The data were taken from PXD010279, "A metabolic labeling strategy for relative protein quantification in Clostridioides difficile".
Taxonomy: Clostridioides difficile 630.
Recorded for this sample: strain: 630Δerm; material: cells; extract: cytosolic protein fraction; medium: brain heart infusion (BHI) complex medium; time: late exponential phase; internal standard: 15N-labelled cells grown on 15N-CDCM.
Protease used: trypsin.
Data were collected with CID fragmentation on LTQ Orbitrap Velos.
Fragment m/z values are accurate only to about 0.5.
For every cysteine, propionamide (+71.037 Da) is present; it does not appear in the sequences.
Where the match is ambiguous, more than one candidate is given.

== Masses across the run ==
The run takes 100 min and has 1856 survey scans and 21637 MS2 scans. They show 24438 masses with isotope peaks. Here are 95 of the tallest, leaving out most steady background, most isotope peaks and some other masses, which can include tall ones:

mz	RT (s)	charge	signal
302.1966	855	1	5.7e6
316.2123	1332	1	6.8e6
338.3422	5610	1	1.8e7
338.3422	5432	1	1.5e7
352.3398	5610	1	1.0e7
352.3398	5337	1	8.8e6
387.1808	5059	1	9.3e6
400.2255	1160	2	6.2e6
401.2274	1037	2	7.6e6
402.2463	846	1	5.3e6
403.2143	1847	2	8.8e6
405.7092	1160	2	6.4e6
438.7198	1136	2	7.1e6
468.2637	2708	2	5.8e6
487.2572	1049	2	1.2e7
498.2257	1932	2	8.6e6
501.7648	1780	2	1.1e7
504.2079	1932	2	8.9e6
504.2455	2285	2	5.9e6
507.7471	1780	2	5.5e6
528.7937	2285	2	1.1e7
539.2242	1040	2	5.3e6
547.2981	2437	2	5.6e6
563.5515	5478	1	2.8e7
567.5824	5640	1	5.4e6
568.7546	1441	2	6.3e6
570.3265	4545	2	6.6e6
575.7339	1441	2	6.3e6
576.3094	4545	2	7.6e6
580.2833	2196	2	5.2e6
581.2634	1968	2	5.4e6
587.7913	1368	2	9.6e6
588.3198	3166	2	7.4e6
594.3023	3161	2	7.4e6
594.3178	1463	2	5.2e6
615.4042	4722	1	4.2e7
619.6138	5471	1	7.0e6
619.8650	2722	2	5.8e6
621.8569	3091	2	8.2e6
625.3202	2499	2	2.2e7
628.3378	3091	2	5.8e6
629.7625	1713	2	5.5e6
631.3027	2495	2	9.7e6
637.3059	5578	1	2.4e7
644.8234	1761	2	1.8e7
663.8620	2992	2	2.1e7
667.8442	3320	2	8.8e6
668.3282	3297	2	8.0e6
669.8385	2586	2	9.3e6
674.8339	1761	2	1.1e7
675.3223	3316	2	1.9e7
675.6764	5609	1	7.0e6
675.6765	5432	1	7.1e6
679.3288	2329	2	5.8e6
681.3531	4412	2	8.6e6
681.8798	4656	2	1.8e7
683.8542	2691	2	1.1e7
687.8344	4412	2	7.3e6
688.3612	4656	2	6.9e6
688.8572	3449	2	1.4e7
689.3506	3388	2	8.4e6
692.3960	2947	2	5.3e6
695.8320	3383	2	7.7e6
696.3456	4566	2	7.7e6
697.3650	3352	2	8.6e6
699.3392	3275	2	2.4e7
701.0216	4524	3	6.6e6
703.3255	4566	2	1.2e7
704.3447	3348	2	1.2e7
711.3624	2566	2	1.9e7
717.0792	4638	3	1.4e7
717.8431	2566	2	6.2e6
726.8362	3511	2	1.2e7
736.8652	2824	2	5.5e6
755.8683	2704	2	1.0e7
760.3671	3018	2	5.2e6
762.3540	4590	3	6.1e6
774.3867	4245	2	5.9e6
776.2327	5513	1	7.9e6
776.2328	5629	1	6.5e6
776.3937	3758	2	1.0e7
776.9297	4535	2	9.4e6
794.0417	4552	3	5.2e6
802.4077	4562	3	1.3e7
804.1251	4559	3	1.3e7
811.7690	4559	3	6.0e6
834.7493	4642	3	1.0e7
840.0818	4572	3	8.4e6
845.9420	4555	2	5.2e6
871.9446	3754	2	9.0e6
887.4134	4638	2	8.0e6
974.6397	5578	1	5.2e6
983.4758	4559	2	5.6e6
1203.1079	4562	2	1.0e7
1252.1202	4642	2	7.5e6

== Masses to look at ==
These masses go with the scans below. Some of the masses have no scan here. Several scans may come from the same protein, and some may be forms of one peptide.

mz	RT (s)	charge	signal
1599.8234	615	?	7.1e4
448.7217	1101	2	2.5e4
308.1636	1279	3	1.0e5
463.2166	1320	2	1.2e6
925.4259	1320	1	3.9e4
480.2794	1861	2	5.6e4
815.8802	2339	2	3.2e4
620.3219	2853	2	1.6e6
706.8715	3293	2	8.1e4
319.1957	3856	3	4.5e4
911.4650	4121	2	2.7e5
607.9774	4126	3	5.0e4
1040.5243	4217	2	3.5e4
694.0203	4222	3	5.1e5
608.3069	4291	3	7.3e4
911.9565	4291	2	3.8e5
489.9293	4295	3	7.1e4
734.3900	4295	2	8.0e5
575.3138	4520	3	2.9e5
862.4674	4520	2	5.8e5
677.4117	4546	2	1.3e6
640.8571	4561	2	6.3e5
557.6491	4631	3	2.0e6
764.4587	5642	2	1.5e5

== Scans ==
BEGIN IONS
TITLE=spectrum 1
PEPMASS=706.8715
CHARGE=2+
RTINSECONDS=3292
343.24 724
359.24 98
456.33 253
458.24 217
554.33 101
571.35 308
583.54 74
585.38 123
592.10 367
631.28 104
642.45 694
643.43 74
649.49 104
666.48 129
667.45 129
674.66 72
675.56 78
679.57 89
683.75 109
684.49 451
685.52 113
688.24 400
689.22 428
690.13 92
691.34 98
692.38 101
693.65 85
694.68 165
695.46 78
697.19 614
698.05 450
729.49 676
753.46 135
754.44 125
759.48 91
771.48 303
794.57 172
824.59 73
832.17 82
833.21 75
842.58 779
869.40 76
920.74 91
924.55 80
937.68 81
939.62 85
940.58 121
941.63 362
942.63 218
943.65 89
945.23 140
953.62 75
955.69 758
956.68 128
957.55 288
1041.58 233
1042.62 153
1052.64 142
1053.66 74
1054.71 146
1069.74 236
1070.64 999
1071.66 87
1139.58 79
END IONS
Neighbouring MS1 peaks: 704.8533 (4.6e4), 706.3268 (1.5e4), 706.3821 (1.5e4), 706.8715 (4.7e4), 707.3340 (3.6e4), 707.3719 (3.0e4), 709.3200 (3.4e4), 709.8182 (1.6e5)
Candidate: N[Deamidated]NEVILSGEIPAR (65%) / NN[Deamidated]EVILSGEIPAR (35%)
The fragments leave the site open.
Source protein: Tetracycline resistance protein Tn5397 (tetM, Q188V1)
Peak labels for the leading candidate: y3 at 343.24, b3 at 359.24, y4 at 456.33, b4 at 458.24, b5-NH3 at 554.33, b5 at 571.35, y11-H2O(2+) at 583.54, y5 at 585.38, y6 at 642.45, y6 M+1 at 643.43, y12(2+) at 649.49, b6-H2O at 666.48, b6 at 684.49, b6 M+1 at 685.52, y7 at 729.49, b7-H2O at 753.46, b7 at 771.48, y8-H2O at 824.59, y8 at 842.58, y9-H2O at 937.68, b9-H2O at 939.62, b9-NH3 at 940.58, y9 at 955.69, y9 M+1 at 956.68, b9 at 957.55, b10-H2O at 1052.64, y10 at 1054.71, b10 at 1070.64, b10 M+1 at 1071.66, a11 at 1139.58

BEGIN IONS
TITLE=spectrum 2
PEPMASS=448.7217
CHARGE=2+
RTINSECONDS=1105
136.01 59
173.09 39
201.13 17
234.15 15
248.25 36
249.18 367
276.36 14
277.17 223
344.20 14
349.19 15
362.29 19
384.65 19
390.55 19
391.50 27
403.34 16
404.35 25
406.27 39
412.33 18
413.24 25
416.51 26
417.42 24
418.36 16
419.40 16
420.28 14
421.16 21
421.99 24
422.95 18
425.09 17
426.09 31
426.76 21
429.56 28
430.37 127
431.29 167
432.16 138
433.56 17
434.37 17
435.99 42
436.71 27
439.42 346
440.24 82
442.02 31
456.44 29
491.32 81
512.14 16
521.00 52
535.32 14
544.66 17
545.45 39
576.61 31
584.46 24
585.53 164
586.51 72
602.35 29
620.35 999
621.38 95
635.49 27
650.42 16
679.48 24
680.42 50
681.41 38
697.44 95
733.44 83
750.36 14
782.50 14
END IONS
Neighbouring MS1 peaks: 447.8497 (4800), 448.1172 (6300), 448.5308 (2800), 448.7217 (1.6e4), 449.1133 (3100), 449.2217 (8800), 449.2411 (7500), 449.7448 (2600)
Candidate: YLEEQSK (99%)
Source protein: UPF0371 protein CD630_08980 (CD630_08980, Q18A92)
Peak labels: a2 at 249.18, b2 at 277.17, b3 at 406.27, precursor-H2O(2+) at 439.42, y4 at 491.32, y5-H2O at 602.35, y5 at 620.35, y5 M+1 at 621.38, y6 at 733.44

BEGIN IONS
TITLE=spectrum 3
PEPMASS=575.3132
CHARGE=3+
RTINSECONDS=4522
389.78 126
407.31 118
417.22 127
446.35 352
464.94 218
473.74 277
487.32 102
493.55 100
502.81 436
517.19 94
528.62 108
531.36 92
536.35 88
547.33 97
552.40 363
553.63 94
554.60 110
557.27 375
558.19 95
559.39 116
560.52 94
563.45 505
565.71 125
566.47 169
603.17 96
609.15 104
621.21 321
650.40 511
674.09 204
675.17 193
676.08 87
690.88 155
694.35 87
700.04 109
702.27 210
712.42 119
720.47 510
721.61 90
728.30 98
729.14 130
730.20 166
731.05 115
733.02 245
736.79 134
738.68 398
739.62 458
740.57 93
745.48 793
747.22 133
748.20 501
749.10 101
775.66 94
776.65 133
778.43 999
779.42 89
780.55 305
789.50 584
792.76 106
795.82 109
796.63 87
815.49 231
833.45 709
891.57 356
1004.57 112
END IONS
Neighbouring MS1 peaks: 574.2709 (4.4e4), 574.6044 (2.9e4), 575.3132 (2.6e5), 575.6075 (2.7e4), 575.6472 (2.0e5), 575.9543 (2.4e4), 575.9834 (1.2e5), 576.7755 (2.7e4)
Candidate: AYSGEIVILQNEFLK (99%)
Source protein: Tetracycline resistance protein Tn5397 (tetM, Q188V1)
Peak labels: y3 at 407.31, b8(2+) at 417.22, y7(2+) at 446.35, b9(2+) at 473.74, y8(2+) at 502.81, y4 at 536.35, y9(2+) at 552.40, y10(2+) at 609.15, b6 at 621.21, y5 at 650.40, b7 at 720.47, b7 M+1 at 721.61, b13(2+) at 733.02, y13(2+) at 745.48, y6 at 778.43, y6 M+1 at 779.42, b14-H2O(2+) at 780.55, b14(2+) at 789.50, b8-H2O at 815.49, b8 at 833.45, y7 at 891.57, y8 at 1004.57

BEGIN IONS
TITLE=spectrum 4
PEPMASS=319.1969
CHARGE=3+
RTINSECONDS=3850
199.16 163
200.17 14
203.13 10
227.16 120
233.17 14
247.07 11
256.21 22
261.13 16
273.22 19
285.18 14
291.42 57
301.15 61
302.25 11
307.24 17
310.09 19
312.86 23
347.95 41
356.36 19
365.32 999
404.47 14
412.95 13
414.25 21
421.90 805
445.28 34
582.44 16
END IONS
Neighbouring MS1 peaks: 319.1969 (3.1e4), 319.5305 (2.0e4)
Candidate: ILFHALNK (98%)
Source protein: Tetracycline resistance protein Tn5397 (tetM, Q188V1)
Peak labels: a2 at 199.16, b2 at 227.16, b4(2+) at 256.21, y6(2+) at 365.32, y7(2+) at 421.90, y4 at 445.28

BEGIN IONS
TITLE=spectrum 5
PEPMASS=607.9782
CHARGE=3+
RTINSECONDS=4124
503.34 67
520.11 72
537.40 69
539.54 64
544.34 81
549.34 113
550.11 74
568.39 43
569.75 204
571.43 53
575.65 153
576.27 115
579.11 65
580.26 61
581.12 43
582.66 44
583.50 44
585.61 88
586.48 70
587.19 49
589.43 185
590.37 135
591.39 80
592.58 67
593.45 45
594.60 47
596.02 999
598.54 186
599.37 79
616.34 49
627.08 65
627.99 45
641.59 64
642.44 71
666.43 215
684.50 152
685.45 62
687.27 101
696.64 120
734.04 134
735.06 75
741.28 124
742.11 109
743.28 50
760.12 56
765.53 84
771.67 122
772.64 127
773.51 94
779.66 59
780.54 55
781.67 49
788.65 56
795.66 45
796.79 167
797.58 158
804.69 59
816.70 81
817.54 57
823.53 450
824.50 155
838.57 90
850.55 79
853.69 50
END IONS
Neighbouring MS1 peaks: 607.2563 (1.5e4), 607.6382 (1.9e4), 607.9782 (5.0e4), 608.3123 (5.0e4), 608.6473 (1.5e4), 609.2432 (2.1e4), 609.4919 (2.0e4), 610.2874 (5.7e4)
Candidate: IDQNGIDLSTVYQDIK (90%)
Source protein: Tetracycline resistance protein Tn5397 (tetM, Q188V1)
Peak labels: y4 at 503.34, y5 at 666.43, y6 at 765.53, b15(2+) at 838.57

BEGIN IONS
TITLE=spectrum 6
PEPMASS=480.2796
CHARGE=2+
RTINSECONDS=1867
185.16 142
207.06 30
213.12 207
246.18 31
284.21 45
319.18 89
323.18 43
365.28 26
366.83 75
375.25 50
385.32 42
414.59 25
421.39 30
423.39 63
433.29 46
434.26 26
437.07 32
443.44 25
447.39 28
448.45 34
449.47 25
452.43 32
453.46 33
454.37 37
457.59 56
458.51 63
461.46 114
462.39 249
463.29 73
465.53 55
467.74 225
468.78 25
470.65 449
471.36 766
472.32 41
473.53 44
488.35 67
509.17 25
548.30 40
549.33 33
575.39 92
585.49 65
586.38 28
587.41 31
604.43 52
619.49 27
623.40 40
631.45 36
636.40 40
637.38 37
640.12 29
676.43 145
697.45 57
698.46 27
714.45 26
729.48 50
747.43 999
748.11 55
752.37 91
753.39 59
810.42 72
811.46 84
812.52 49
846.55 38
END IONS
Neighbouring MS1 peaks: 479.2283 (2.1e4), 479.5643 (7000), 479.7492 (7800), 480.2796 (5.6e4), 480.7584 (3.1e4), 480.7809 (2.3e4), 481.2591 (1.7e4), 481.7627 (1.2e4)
Candidate: IVATSLEAR (99%)
Source protein: CO-methylating acetyl-CoA synthase (CD630_07280, Q189S5)
Peak labels: a2 at 185.16, b2 at 213.12, y2 at 246.18, b3 at 284.21, y3 at 375.25, b4 at 385.32, b5-H2O at 454.37, precursor-H2O(2+) at 471.36, y4 at 488.35, y5 at 575.39, b6 at 585.49, b6 M+1 at 586.38, y6 at 676.43, b7 at 714.45, y7-H2O at 729.48, y7 at 747.43, y8 at 846.55

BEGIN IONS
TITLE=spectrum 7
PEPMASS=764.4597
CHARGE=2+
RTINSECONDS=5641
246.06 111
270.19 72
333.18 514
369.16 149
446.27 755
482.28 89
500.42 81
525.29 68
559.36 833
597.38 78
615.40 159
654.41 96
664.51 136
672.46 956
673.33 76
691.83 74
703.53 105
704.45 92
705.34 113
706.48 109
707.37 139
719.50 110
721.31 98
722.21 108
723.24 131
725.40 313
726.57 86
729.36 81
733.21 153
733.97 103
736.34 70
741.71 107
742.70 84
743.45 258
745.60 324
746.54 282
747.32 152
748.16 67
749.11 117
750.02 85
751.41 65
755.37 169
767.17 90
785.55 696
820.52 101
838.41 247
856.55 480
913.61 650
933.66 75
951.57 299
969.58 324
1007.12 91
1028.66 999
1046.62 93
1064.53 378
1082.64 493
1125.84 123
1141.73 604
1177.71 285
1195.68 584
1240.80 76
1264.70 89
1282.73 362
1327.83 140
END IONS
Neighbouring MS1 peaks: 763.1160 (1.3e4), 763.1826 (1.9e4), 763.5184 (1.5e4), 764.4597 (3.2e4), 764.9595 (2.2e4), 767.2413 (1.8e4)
Candidate: SLSVLDGAILLISAR (99%)
Source protein: Tetracycline resistance protein Tn5397 (tetM, Q188V1)
Peak labels: y2 at 246.06, b3-H2O at 270.19, y3 at 333.18, b4-H2O at 369.16, y4 at 446.27, b5-H2O at 482.28, b5 at 500.42, y5 at 559.36, b6-H2O at 597.38, b6 at 615.40, b7-H2O or y6-H2O at 654.41, y13(2+) at 664.51, y6 at 672.46, y6 M+1 at 673.33, b8-H2O at 725.40, b8-H2O M+1 at 726.57, b8 at 743.45, precursor-H2O(2+) at 755.37, y7 at 785.55, b9-H2O at 838.41, y8 at 856.55, y9 at 913.61, b10-H2O at 951.57, b10 at 969.58, y10 at 1028.66, b11 at 1082.64, y11 at 1141.73, b12-H2O at 1177.71, b12 at 1195.68, y12 at 1240.80, b13-H2O at 1264.70, b13 at 1282.73, y13 at 1327.83

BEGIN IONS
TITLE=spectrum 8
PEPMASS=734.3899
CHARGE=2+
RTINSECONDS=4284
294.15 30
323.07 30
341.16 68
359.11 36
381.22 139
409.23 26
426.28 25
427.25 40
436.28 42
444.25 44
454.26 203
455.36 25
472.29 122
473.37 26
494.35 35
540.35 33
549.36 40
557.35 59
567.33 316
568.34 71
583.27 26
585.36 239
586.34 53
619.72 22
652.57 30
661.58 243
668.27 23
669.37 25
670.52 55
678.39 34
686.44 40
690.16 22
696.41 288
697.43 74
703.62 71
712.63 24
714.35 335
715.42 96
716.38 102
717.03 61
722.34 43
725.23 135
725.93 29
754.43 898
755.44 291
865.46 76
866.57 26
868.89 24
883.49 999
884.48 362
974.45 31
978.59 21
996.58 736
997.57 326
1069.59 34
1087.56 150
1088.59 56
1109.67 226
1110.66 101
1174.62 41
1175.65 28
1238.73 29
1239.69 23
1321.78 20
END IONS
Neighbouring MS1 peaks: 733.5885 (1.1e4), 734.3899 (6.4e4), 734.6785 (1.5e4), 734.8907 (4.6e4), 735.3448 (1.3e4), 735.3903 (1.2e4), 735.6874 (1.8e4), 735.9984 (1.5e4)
Candidate: AGTELLEPYLSFK (99%)
Source protein: Tetracycline resistance protein Tn5397 (tetM, Q188V1)
Peak labels: y2 at 294.15, b4-H2O at 341.16, b4 at 359.11, y3 at 381.22, a5 at 444.25, b5-H2O at 454.26, b5-H2O M+1 at 455.36, b5 at 472.29, b5 M+1 at 473.37, y4 at 494.35, a6 at 557.35, b6-H2O at 567.33, b6-H2O M+1 at 568.34, b6 at 585.36, b6 M+1 at 586.34, y11-H2O(2+) at 661.58, y11(2+) at 670.52, a7 at 686.44, b7-H2O at 696.41, b7-H2O M+1 at 697.43, b7 at 714.35, b7 M+1 at 715.42, precursor-H2O(2+) at 725.23, y6 at 754.43, y6 M+1 at 755.44, y7-H2O at 865.46, y7-H2O M+1 at 866.57, y7 at 883.49, y7 M+1 at 884.48, b9 at 974.45, y8-H2O at 978.59, y8 at 996.58, y8 M+1 at 997.57, b10-H2O at 1069.59, b10 at 1087.56, b10 M+1 at 1088.59, y9 at 1109.67, y9 M+1 at 1110.66, b11 at 1174.62, b11 M+1 at 1175.65, y10 at 1238.73, y10 M+1 at 1239.69

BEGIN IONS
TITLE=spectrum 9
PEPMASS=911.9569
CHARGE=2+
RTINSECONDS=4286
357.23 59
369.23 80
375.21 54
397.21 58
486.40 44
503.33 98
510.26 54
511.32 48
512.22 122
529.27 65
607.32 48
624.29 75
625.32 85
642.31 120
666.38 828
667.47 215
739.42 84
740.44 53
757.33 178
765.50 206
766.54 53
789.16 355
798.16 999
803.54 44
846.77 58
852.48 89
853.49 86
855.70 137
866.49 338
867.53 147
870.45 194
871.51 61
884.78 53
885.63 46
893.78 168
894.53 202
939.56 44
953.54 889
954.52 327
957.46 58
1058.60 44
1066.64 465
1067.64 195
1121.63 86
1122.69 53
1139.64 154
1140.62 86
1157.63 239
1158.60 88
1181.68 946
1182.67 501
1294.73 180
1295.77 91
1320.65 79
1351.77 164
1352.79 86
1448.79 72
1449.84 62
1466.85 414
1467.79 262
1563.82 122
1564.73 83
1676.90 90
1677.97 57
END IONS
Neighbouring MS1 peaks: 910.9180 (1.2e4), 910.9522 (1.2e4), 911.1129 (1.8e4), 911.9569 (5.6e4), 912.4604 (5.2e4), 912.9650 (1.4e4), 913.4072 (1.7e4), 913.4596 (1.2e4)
Against scan 5, this peptide measures about 0.99 Da heavier. Shared peaks include that scan's y4, y5 and y6.
Candidate: IDQN[Deamidated]GIDLSTVYQDIK (95%)
Source protein: Tetracycline resistance protein Tn5397 (tetM, Q188V1)
Peak labels: y3 at 375.21, y4-NH3 at 486.40, y4 at 503.33, b5-NH3 at 512.22, b5 at 529.27, b6-H2O at 624.29, b6-NH3 at 625.32, b6 at 642.31, y5 at 666.38, y5 M+1 at 667.47, b7-H2O at 739.42, b7 at 757.33, y6 at 765.50, y6 M+1 at 766.54, y14-H2O(2+) at 789.16, y14(2+) at 798.16, b8-H2O at 852.48, y15(2+) at 855.70, y7 at 866.49, y7 M+1 at 867.53, b8 at 870.45, b8 M+1 at 871.51, b9-H2O at 939.56, y8 at 953.54, y8 M+1 at 954.52, b9 at 957.46, b10 at 1058.60, y9 at 1066.64, y9 M+1 at 1067.64, b11-H2O at 1139.64, b11 at 1157.63, b11 M+1 at 1158.60, y10 at 1181.68, y10 M+1 at 1182.67, y11 at 1294.73, y11 M+1 at 1295.77, b12 at 1320.65, y12 at 1351.77, y12 M+1 at 1352.79, y13 at 1466.85, y13 M+1 at 1467.79, b14 at 1563.82, b14 M+1 at 1564.73, b15 at 1676.90, b15 M+1 at 1677.97

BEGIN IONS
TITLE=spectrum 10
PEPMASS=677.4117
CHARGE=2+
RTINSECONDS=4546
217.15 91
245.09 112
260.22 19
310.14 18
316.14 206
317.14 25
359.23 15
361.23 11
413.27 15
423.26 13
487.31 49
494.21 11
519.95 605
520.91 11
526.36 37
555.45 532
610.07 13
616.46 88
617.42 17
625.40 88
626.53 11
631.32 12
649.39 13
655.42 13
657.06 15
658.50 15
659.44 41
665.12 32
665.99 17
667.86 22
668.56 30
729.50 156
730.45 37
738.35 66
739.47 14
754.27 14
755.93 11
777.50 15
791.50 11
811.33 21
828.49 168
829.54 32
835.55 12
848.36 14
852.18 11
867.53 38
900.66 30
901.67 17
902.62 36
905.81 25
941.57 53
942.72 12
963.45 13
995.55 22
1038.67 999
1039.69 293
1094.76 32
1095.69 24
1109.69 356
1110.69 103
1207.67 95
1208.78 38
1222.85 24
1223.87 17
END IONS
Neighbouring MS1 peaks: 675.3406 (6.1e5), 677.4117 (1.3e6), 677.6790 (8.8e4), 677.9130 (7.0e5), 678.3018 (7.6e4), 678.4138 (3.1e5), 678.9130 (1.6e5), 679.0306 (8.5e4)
Candidate: MLAPIVLEQVLK (99%)
Source protein: Tetracycline resistance protein Tn5397 (tetM, Q188V1)
Peak labels: a2 at 217.15, b2 at 245.09, y2 at 260.22, b3 at 316.14, y3 at 359.23, y4 at 487.31, y9(2+) at 519.95, b5 at 526.36, y10(2+) at 555.45, y5 at 616.46, y5 M+1 at 617.42, b6 at 625.40, b6 M+1 at 626.53, precursor-H2O(2+) at 668.56, y6 at 729.50, y6 M+1 at 730.45, b7 at 738.35, b7 M+1 at 739.47, y7 at 828.49, y7 M+1 at 829.54, b8 at 867.53, y8 at 941.57, y8 M+1 at 942.72, b9 at 995.55, y9 at 1038.67, y9 M+1 at 1039.69, b10 at 1094.76, b10 M+1 at 1095.69, y10 at 1109.69, y10 M+1 at 1110.69, b11 at 1207.67, b11 M+1 at 1208.78, y11 at 1222.85, y11 M+1 at 1223.87

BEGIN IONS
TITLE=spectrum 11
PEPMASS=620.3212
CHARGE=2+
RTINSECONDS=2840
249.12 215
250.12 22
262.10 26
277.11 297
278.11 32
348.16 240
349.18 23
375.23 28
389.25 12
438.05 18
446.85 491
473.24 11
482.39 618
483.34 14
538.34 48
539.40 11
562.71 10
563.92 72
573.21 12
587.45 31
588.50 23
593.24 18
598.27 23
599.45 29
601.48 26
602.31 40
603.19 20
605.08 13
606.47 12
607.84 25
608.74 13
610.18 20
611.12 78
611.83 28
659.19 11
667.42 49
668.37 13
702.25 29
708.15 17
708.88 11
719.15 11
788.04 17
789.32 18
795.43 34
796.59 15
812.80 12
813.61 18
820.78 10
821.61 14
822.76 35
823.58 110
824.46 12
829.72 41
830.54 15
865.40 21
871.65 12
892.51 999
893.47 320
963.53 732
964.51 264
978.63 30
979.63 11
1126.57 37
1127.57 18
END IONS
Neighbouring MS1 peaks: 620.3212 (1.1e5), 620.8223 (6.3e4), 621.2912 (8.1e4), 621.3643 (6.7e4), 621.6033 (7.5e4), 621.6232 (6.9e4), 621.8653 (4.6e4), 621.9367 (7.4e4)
Candidate: IYAPQEYLSR (85%) / LYAPQEYLSR (15%)
I/L variants: identical fragment masses.
Source protein: Tetracycline resistance protein Tn5397 (tetM, Q188V1)
Peak labels for the leading candidate: a2 at 249.12, y2 at 262.10, b2 at 277.11, b3 at 348.16, y3 at 375.23, y7(2+) at 446.85, y8(2+) at 482.39, y4 at 538.34, y4 M+1 at 539.40, y9(2+) at 563.92, y5 at 667.42, y5 M+1 at 668.37, b6 at 702.25, y6 at 795.43, y6 M+1 at 796.59, b7 at 865.40, y7 at 892.51, y7 M+1 at 893.47, y8 at 963.53, y8 M+1 at 964.51, b8 at 978.63, b8 M+1 at 979.63, y9 at 1126.57, y9 M+1 at 1127.57

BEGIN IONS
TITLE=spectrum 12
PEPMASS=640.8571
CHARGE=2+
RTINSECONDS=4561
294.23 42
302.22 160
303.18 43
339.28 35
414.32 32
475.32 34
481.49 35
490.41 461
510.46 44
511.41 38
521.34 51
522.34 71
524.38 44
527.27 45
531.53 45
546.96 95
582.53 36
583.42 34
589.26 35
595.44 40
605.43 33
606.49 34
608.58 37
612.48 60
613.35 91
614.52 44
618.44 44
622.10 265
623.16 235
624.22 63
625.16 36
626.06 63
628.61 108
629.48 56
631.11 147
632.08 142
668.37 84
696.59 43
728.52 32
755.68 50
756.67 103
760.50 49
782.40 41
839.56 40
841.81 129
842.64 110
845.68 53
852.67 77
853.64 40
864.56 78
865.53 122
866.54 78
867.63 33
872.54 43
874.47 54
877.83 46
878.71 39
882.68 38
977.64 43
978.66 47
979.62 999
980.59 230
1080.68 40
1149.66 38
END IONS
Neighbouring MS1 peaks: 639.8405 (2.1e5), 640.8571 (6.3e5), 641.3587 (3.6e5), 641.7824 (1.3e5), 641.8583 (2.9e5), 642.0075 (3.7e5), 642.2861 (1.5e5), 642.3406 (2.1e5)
Candidate: MGIPTIFFINK (99%)
Source protein: Tetracycline resistance protein Tn5397 (tetM, Q188V1)
Peak labels: b3 at 302.22, y8(2+) at 490.41, y4 at 521.34, y9(2+) at 546.96, b6-H2O at 595.44, b6 at 613.35, b6 M+1 at 614.52, y5 at 668.37, b7 at 760.50, y7-H2O at 864.56, y7-NH3 at 865.53, y7-NH3 M+1 at 866.54, y7 at 882.68, y8 at 979.62, y8 M+1 at 980.59, y10 at 1149.66

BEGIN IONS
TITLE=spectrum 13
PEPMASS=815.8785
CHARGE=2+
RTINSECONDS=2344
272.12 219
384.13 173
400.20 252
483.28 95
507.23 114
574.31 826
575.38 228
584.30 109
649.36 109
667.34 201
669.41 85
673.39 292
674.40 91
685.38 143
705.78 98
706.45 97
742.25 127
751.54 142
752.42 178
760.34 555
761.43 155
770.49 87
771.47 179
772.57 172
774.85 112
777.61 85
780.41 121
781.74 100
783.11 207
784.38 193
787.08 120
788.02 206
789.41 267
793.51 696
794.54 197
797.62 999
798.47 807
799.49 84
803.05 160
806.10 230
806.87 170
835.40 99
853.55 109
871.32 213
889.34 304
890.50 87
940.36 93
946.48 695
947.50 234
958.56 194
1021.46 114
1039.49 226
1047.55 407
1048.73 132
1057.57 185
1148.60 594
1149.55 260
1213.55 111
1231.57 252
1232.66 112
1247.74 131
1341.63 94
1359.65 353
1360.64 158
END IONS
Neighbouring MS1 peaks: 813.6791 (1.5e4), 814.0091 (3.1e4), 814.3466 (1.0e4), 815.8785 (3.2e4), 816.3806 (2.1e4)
Candidate: GYYVTTGESVCQPR (99%)
Source protein: Tetracycline resistance protein Tn5397 (tetM, Q188V1)
Peak labels: y2 at 272.12, b3 at 384.13, y3 at 400.20, b4 at 483.28, y4 at 574.31, y4 M+1 at 575.38, b5 at 584.30, b6-H2O at 667.34, y5 at 673.39, y5 M+1 at 674.40, b6 at 685.38, y6 at 760.34, y6 M+1 at 761.43, b8 at 871.32, y7 at 889.34, y7 M+1 at 890.50, b9-H2O at 940.36, y8 at 946.48, y8 M+1 at 947.50, b9 at 958.56, b10-H2O at 1039.49, y9 at 1047.55, y9 M+1 at 1048.73, b10 at 1057.57, y10 at 1148.60, y10 M+1 at 1149.55, b11-H2O at 1213.55, b11 at 1231.57, b11 M+1 at 1232.66, y11 at 1247.74, b12-H2O at 1341.63, b12 at 1359.65, b12 M+1 at 1360.64

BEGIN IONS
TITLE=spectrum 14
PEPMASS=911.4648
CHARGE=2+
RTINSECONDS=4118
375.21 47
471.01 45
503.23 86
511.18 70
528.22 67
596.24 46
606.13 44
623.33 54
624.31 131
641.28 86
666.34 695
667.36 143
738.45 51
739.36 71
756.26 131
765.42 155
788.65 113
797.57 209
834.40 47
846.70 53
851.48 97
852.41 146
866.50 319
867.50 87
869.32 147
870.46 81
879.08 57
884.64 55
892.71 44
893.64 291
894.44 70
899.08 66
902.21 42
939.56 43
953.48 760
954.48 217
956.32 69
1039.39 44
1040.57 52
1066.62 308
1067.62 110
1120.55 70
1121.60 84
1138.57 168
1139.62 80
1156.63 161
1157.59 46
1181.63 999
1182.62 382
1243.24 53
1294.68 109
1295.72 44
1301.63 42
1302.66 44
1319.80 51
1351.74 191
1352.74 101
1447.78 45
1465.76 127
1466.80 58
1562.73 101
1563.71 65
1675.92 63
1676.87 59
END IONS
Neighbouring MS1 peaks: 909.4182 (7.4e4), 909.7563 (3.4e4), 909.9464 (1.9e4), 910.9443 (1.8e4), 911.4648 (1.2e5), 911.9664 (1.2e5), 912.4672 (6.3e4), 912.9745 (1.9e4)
Same neutral mass as scan 5, in a different charge state and at about the same time. Shared peaks include that scan's y4, y5 and y6.
Candidate: IDQNGIDLSTVYQDIK (99%)
Source protein: Tetracycline resistance protein Tn5397 (tetM, Q188V1)
Peak labels: y3 at 375.21, y4 at 503.23, b5-NH3 at 511.18, b5 at 528.22, b6-H2O at 623.33, b6-NH3 at 624.31, b6 at 641.28, y5 at 666.34, y5 M+1 at 667.36, b7-H2O at 738.45, b7-NH3 at 739.36, b7 at 756.26, y6 at 765.42, y14-H2O(2+) at 788.65, y14(2+) at 797.57, b8-H2O at 851.48, b8-NH3 at 852.41, y7 at 866.50, y7 M+1 at 867.50, b8 at 869.32, b8 M+1 at 870.46, b9-NH3 at 939.56, y8 at 953.48, y8 M+1 at 954.48, b10-H2O at 1039.39, b10-NH3 at 1040.57, y9 at 1066.62, y9 M+1 at 1067.62, b11-H2O at 1138.57, b11 at 1156.63, b11 M+1 at 1157.59, y10 at 1181.63, y10 M+1 at 1182.62, y11 at 1294.68, y11 M+1 at 1295.72, b12-H2O at 1301.63, b12-NH3 at 1302.66, b12 at 1319.80, y12 at 1351.74, y12 M+1 at 1352.74, y13 at 1465.76, y13 M+1 at 1466.80, b14 at 1562.73, b14 M+1 at 1563.71, b15 at 1675.92, b15 M+1 at 1676.87

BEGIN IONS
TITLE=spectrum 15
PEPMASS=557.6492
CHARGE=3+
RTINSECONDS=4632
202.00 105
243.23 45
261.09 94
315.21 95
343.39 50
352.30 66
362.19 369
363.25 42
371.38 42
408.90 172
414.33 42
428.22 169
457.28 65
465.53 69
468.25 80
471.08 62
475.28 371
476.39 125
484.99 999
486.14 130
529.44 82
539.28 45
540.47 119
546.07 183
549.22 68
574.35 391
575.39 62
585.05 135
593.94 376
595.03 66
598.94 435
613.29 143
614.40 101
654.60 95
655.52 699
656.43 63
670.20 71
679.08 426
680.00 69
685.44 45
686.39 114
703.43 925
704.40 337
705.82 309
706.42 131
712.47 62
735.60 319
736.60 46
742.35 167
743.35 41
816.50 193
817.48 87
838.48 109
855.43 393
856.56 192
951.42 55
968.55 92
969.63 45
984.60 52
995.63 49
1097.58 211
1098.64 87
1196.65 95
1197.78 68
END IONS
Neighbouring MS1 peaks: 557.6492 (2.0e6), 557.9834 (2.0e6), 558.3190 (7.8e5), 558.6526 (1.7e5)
Candidate: SNIGIEQLIEVITNK (99%)
Source protein: Tetracycline resistance protein Tn5397 (tetM, Q188V1)
Peak labels: b2 at 202.00, y2 at 261.09, b3 at 315.21, y6(2+) at 352.30, y3 at 362.19, y3 M+1 at 363.25, y7(2+) at 408.90, b8(2+) at 428.22, y8(2+) at 465.53, b5-NH3 at 468.25, y4 at 475.28, y4 M+1 at 476.39, b9(2+) at 484.99, y9(2+) at 529.44, b10-H2O(2+) at 540.47, b10(2+) at 549.22, y5 at 574.35, y5 M+1 at 575.39, y10-H2O(2+) at 585.05, y10(2+) at 593.94, b11(2+) at 598.94, b12(2+) at 655.52, y12(2+) at 679.08, y6-H2O at 685.44, y6-NH3 at 686.39, y6 at 703.43, y6 M+1 at 704.40, b13(2+) at 705.82, y13(2+) at 735.60, b7 at 742.35, b7 M+1 at 743.35, y7 at 816.50, y7 M+1 at 817.48, b8 at 855.43, b8 M+1 at 856.56, b9 at 968.55, b9 M+1 at 969.63, b10 at 1097.58, b10 M+1 at 1098.64, b11 at 1196.65, b11 M+1 at 1197.78

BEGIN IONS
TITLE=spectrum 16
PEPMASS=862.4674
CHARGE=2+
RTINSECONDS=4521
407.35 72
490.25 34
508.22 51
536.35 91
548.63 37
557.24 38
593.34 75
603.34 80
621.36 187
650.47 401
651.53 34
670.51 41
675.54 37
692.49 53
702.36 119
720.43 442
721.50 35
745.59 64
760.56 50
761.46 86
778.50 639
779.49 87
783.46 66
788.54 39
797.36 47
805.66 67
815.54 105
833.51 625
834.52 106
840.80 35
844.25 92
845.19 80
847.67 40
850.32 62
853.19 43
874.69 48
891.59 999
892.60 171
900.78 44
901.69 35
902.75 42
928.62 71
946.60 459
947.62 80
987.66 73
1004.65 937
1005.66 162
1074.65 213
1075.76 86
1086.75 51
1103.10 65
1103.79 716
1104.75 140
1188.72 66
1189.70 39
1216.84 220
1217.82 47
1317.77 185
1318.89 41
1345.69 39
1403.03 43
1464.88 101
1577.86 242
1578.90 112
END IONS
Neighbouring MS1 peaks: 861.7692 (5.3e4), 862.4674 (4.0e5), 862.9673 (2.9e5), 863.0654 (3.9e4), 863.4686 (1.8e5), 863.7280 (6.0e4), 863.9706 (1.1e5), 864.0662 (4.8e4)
Same neutral mass as scan 3, at another charge and at about the same time. The peaks in common include scan 3's b8, y3, y4, y5, y6, y7, y8 and y13(2+).
Candidate: AYSGEIVILQNEFLK (99%)
Source protein: Tetracycline resistance protein Tn5397 (tetM, Q188V1)
Peak labels: y3 at 407.35, b5-H2O at 490.25, b5 at 508.22, y4 at 536.35, a6 at 593.34, b6-H2O at 603.34, b6 at 621.36, y5 at 650.47, y5 M+1 at 651.53, a7 at 692.49, b7-H2O or y12(2+) at 702.36, b7 at 720.43, b7 M+1 at 721.50, y13(2+) at 745.59, y6-H2O at 760.56, y6-NH3 at 761.46, y6 at 778.50, y6 M+1 at 779.49, b8-H2O at 815.54, b8 at 833.51, b8 M+1 at 834.52, y7 at 891.59, y7 M+1 at 892.60, b9-H2O at 928.62, b9 at 946.60, b9 M+1 at 947.62, y8-NH3 at 987.66, y8 at 1004.65, y8 M+1 at 1005.66, b10 at 1074.65, b10 M+1 at 1075.76, y9-NH3 at 1086.75, y9 at 1103.79, y9 M+1 at 1104.75, b11 at 1188.72, b11 M+1 at 1189.70, y10 at 1216.84, y10 M+1 at 1217.82, b12 at 1317.77, b12 M+1 at 1318.89, b13 at 1464.88, b14 at 1577.86, b14 M+1 at 1578.90

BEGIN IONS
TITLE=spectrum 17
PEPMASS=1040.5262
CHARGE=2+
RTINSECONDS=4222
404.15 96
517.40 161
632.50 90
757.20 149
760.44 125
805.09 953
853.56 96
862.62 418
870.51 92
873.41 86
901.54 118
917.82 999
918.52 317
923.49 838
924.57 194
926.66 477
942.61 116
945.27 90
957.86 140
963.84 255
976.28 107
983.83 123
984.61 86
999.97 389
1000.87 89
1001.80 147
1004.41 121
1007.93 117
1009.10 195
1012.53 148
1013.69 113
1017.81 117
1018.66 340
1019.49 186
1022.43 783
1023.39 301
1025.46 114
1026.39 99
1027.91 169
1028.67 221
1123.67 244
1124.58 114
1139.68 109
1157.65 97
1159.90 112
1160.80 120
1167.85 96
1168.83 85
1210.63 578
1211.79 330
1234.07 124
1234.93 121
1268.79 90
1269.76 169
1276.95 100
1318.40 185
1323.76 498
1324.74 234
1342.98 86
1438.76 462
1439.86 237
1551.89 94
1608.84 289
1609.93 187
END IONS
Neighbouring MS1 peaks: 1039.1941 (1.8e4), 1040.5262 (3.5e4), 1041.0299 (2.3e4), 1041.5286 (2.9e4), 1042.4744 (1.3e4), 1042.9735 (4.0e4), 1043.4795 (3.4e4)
Against scan 9, this peptide measures about 257.14 Da heavier. The peaks in common include scan 9's b7, b8 and b11. Moved by the same mass: that scan's y3 to 632.50 (y5 here), y4 to 760.44 (y6 here), y5 to 923.49 (y7 here), y6 to 1022.43 (y8 here), y7 to 1123.67 (y9 here).
Candidate: IDQN[Deamidated]GIDLSTVYQDIKEK (98%)
Source protein: Tetracycline resistance protein Tn5397 (tetM, Q188V1)
Peak labels: y3 at 404.15, y4 at 517.40, y5 at 632.50, b7 at 757.20, y6 at 760.44, y14(2+) at 805.09, y15(2+) at 862.62, b8 at 870.51, y7 at 923.49, y7 M+1 at 924.57, y16(2+) at 926.66, y8 at 1022.43, y8 M+1 at 1023.39, y9 at 1123.67, y9 M+1 at 1124.58, b11 at 1157.65, y10 at 1210.63, y10 M+1 at 1211.79, y11 at 1323.76, y11 M+1 at 1324.74, y12 at 1438.76, y12 M+1 at 1439.86, y13 at 1551.89, y14 at 1608.84, y14 M+1 at 1609.93

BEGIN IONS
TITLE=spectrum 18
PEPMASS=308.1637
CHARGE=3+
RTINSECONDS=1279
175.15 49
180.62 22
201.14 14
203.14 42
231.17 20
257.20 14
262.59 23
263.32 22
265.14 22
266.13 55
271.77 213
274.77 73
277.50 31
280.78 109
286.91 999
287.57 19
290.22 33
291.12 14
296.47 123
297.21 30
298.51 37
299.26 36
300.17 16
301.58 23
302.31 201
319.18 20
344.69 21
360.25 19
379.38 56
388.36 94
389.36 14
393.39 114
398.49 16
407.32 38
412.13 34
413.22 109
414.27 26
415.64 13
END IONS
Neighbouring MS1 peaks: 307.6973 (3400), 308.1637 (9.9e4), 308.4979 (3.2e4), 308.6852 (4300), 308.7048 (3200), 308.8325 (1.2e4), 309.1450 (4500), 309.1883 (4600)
Candidate: unknown

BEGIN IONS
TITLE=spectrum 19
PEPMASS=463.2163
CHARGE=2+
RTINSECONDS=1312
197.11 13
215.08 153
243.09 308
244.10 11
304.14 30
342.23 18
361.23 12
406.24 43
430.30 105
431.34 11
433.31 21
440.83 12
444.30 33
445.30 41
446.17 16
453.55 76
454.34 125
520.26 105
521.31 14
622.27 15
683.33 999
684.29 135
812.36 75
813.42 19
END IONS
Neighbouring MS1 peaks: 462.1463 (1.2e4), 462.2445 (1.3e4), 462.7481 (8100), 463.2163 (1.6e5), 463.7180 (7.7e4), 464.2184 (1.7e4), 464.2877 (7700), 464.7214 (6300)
Candidate: IEYSEER (99%)
Source protein: Tetracycline resistance protein Tn5397 (tetM, Q188V1)
Peak labels: a2 at 215.08, b2 at 243.09, y2 at 304.14, b3 at 406.24, y3 at 433.31, precursor-H2O(2+) at 454.34, y4 at 520.26, y4 M+1 at 521.31, b5 at 622.27, y5 at 683.33, y5 M+1 at 684.29, y6 at 812.36, y6 M+1 at 813.42

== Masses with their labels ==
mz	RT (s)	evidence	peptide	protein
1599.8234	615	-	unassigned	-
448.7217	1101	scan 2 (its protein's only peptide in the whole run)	YLEEQSK	CD630_08980 (rests on one peptide)
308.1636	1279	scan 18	unassigned	-
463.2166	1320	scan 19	IEYSEER	tetM
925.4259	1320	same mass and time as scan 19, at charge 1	IEYSEER	tetM
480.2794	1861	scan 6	IVATSLEAR	CO-methylating acetyl-CoA synthase (Q189S5)
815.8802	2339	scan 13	GYYVTTGESVCQPR	tetM
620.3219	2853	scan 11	IYAPQEYLSR	tetM
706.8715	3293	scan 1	N[Deamidated]NEVILSGEIPAR (site uncertain)	tetM
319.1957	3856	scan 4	ILFHALNK	tetM
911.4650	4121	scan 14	IDQNGIDLSTVYQDIK	tetM
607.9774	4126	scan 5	IDQNGIDLSTVYQDIK	tetM
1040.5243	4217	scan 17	IDQN[Deamidated]GIDLSTVYQDIKEK	tetM
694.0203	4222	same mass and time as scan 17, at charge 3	IDQN[Deamidated]GIDLSTVYQDIKEK	tetM
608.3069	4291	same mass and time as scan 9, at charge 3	IDQN[Deamidated]GIDLSTVYQDIK	tetM
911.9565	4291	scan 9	IDQN[Deamidated]GIDLSTVYQDIK	tetM
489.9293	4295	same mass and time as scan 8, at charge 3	AGTELLEPYLSFK	tetM
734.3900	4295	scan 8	AGTELLEPYLSFK	tetM
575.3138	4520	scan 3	AYSGEIVILQNEFLK	tetM
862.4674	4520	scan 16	AYSGEIVILQNEFLK	tetM
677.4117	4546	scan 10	MLAPIVLEQVLK	tetM
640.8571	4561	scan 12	MGIPTIFFINK	tetM
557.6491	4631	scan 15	SNIGIEQLIEVITNK	tetM
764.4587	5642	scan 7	SLSVLDGAILLISAR	tetM

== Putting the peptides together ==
- Scans 1, 3, 4, 5, 7, 8, 9, 10, 11, 12, 13, 14, 15, 16, 17 and 19: 13 peptides of Tetracycline resistance protein Tn5397 (tetM, Q188V1). These scans cover residues 88-102, 111-147, 223-237, 256-262, 308-322, 518-529, 531-553, 572-584 and 609-622 of its 639 residues.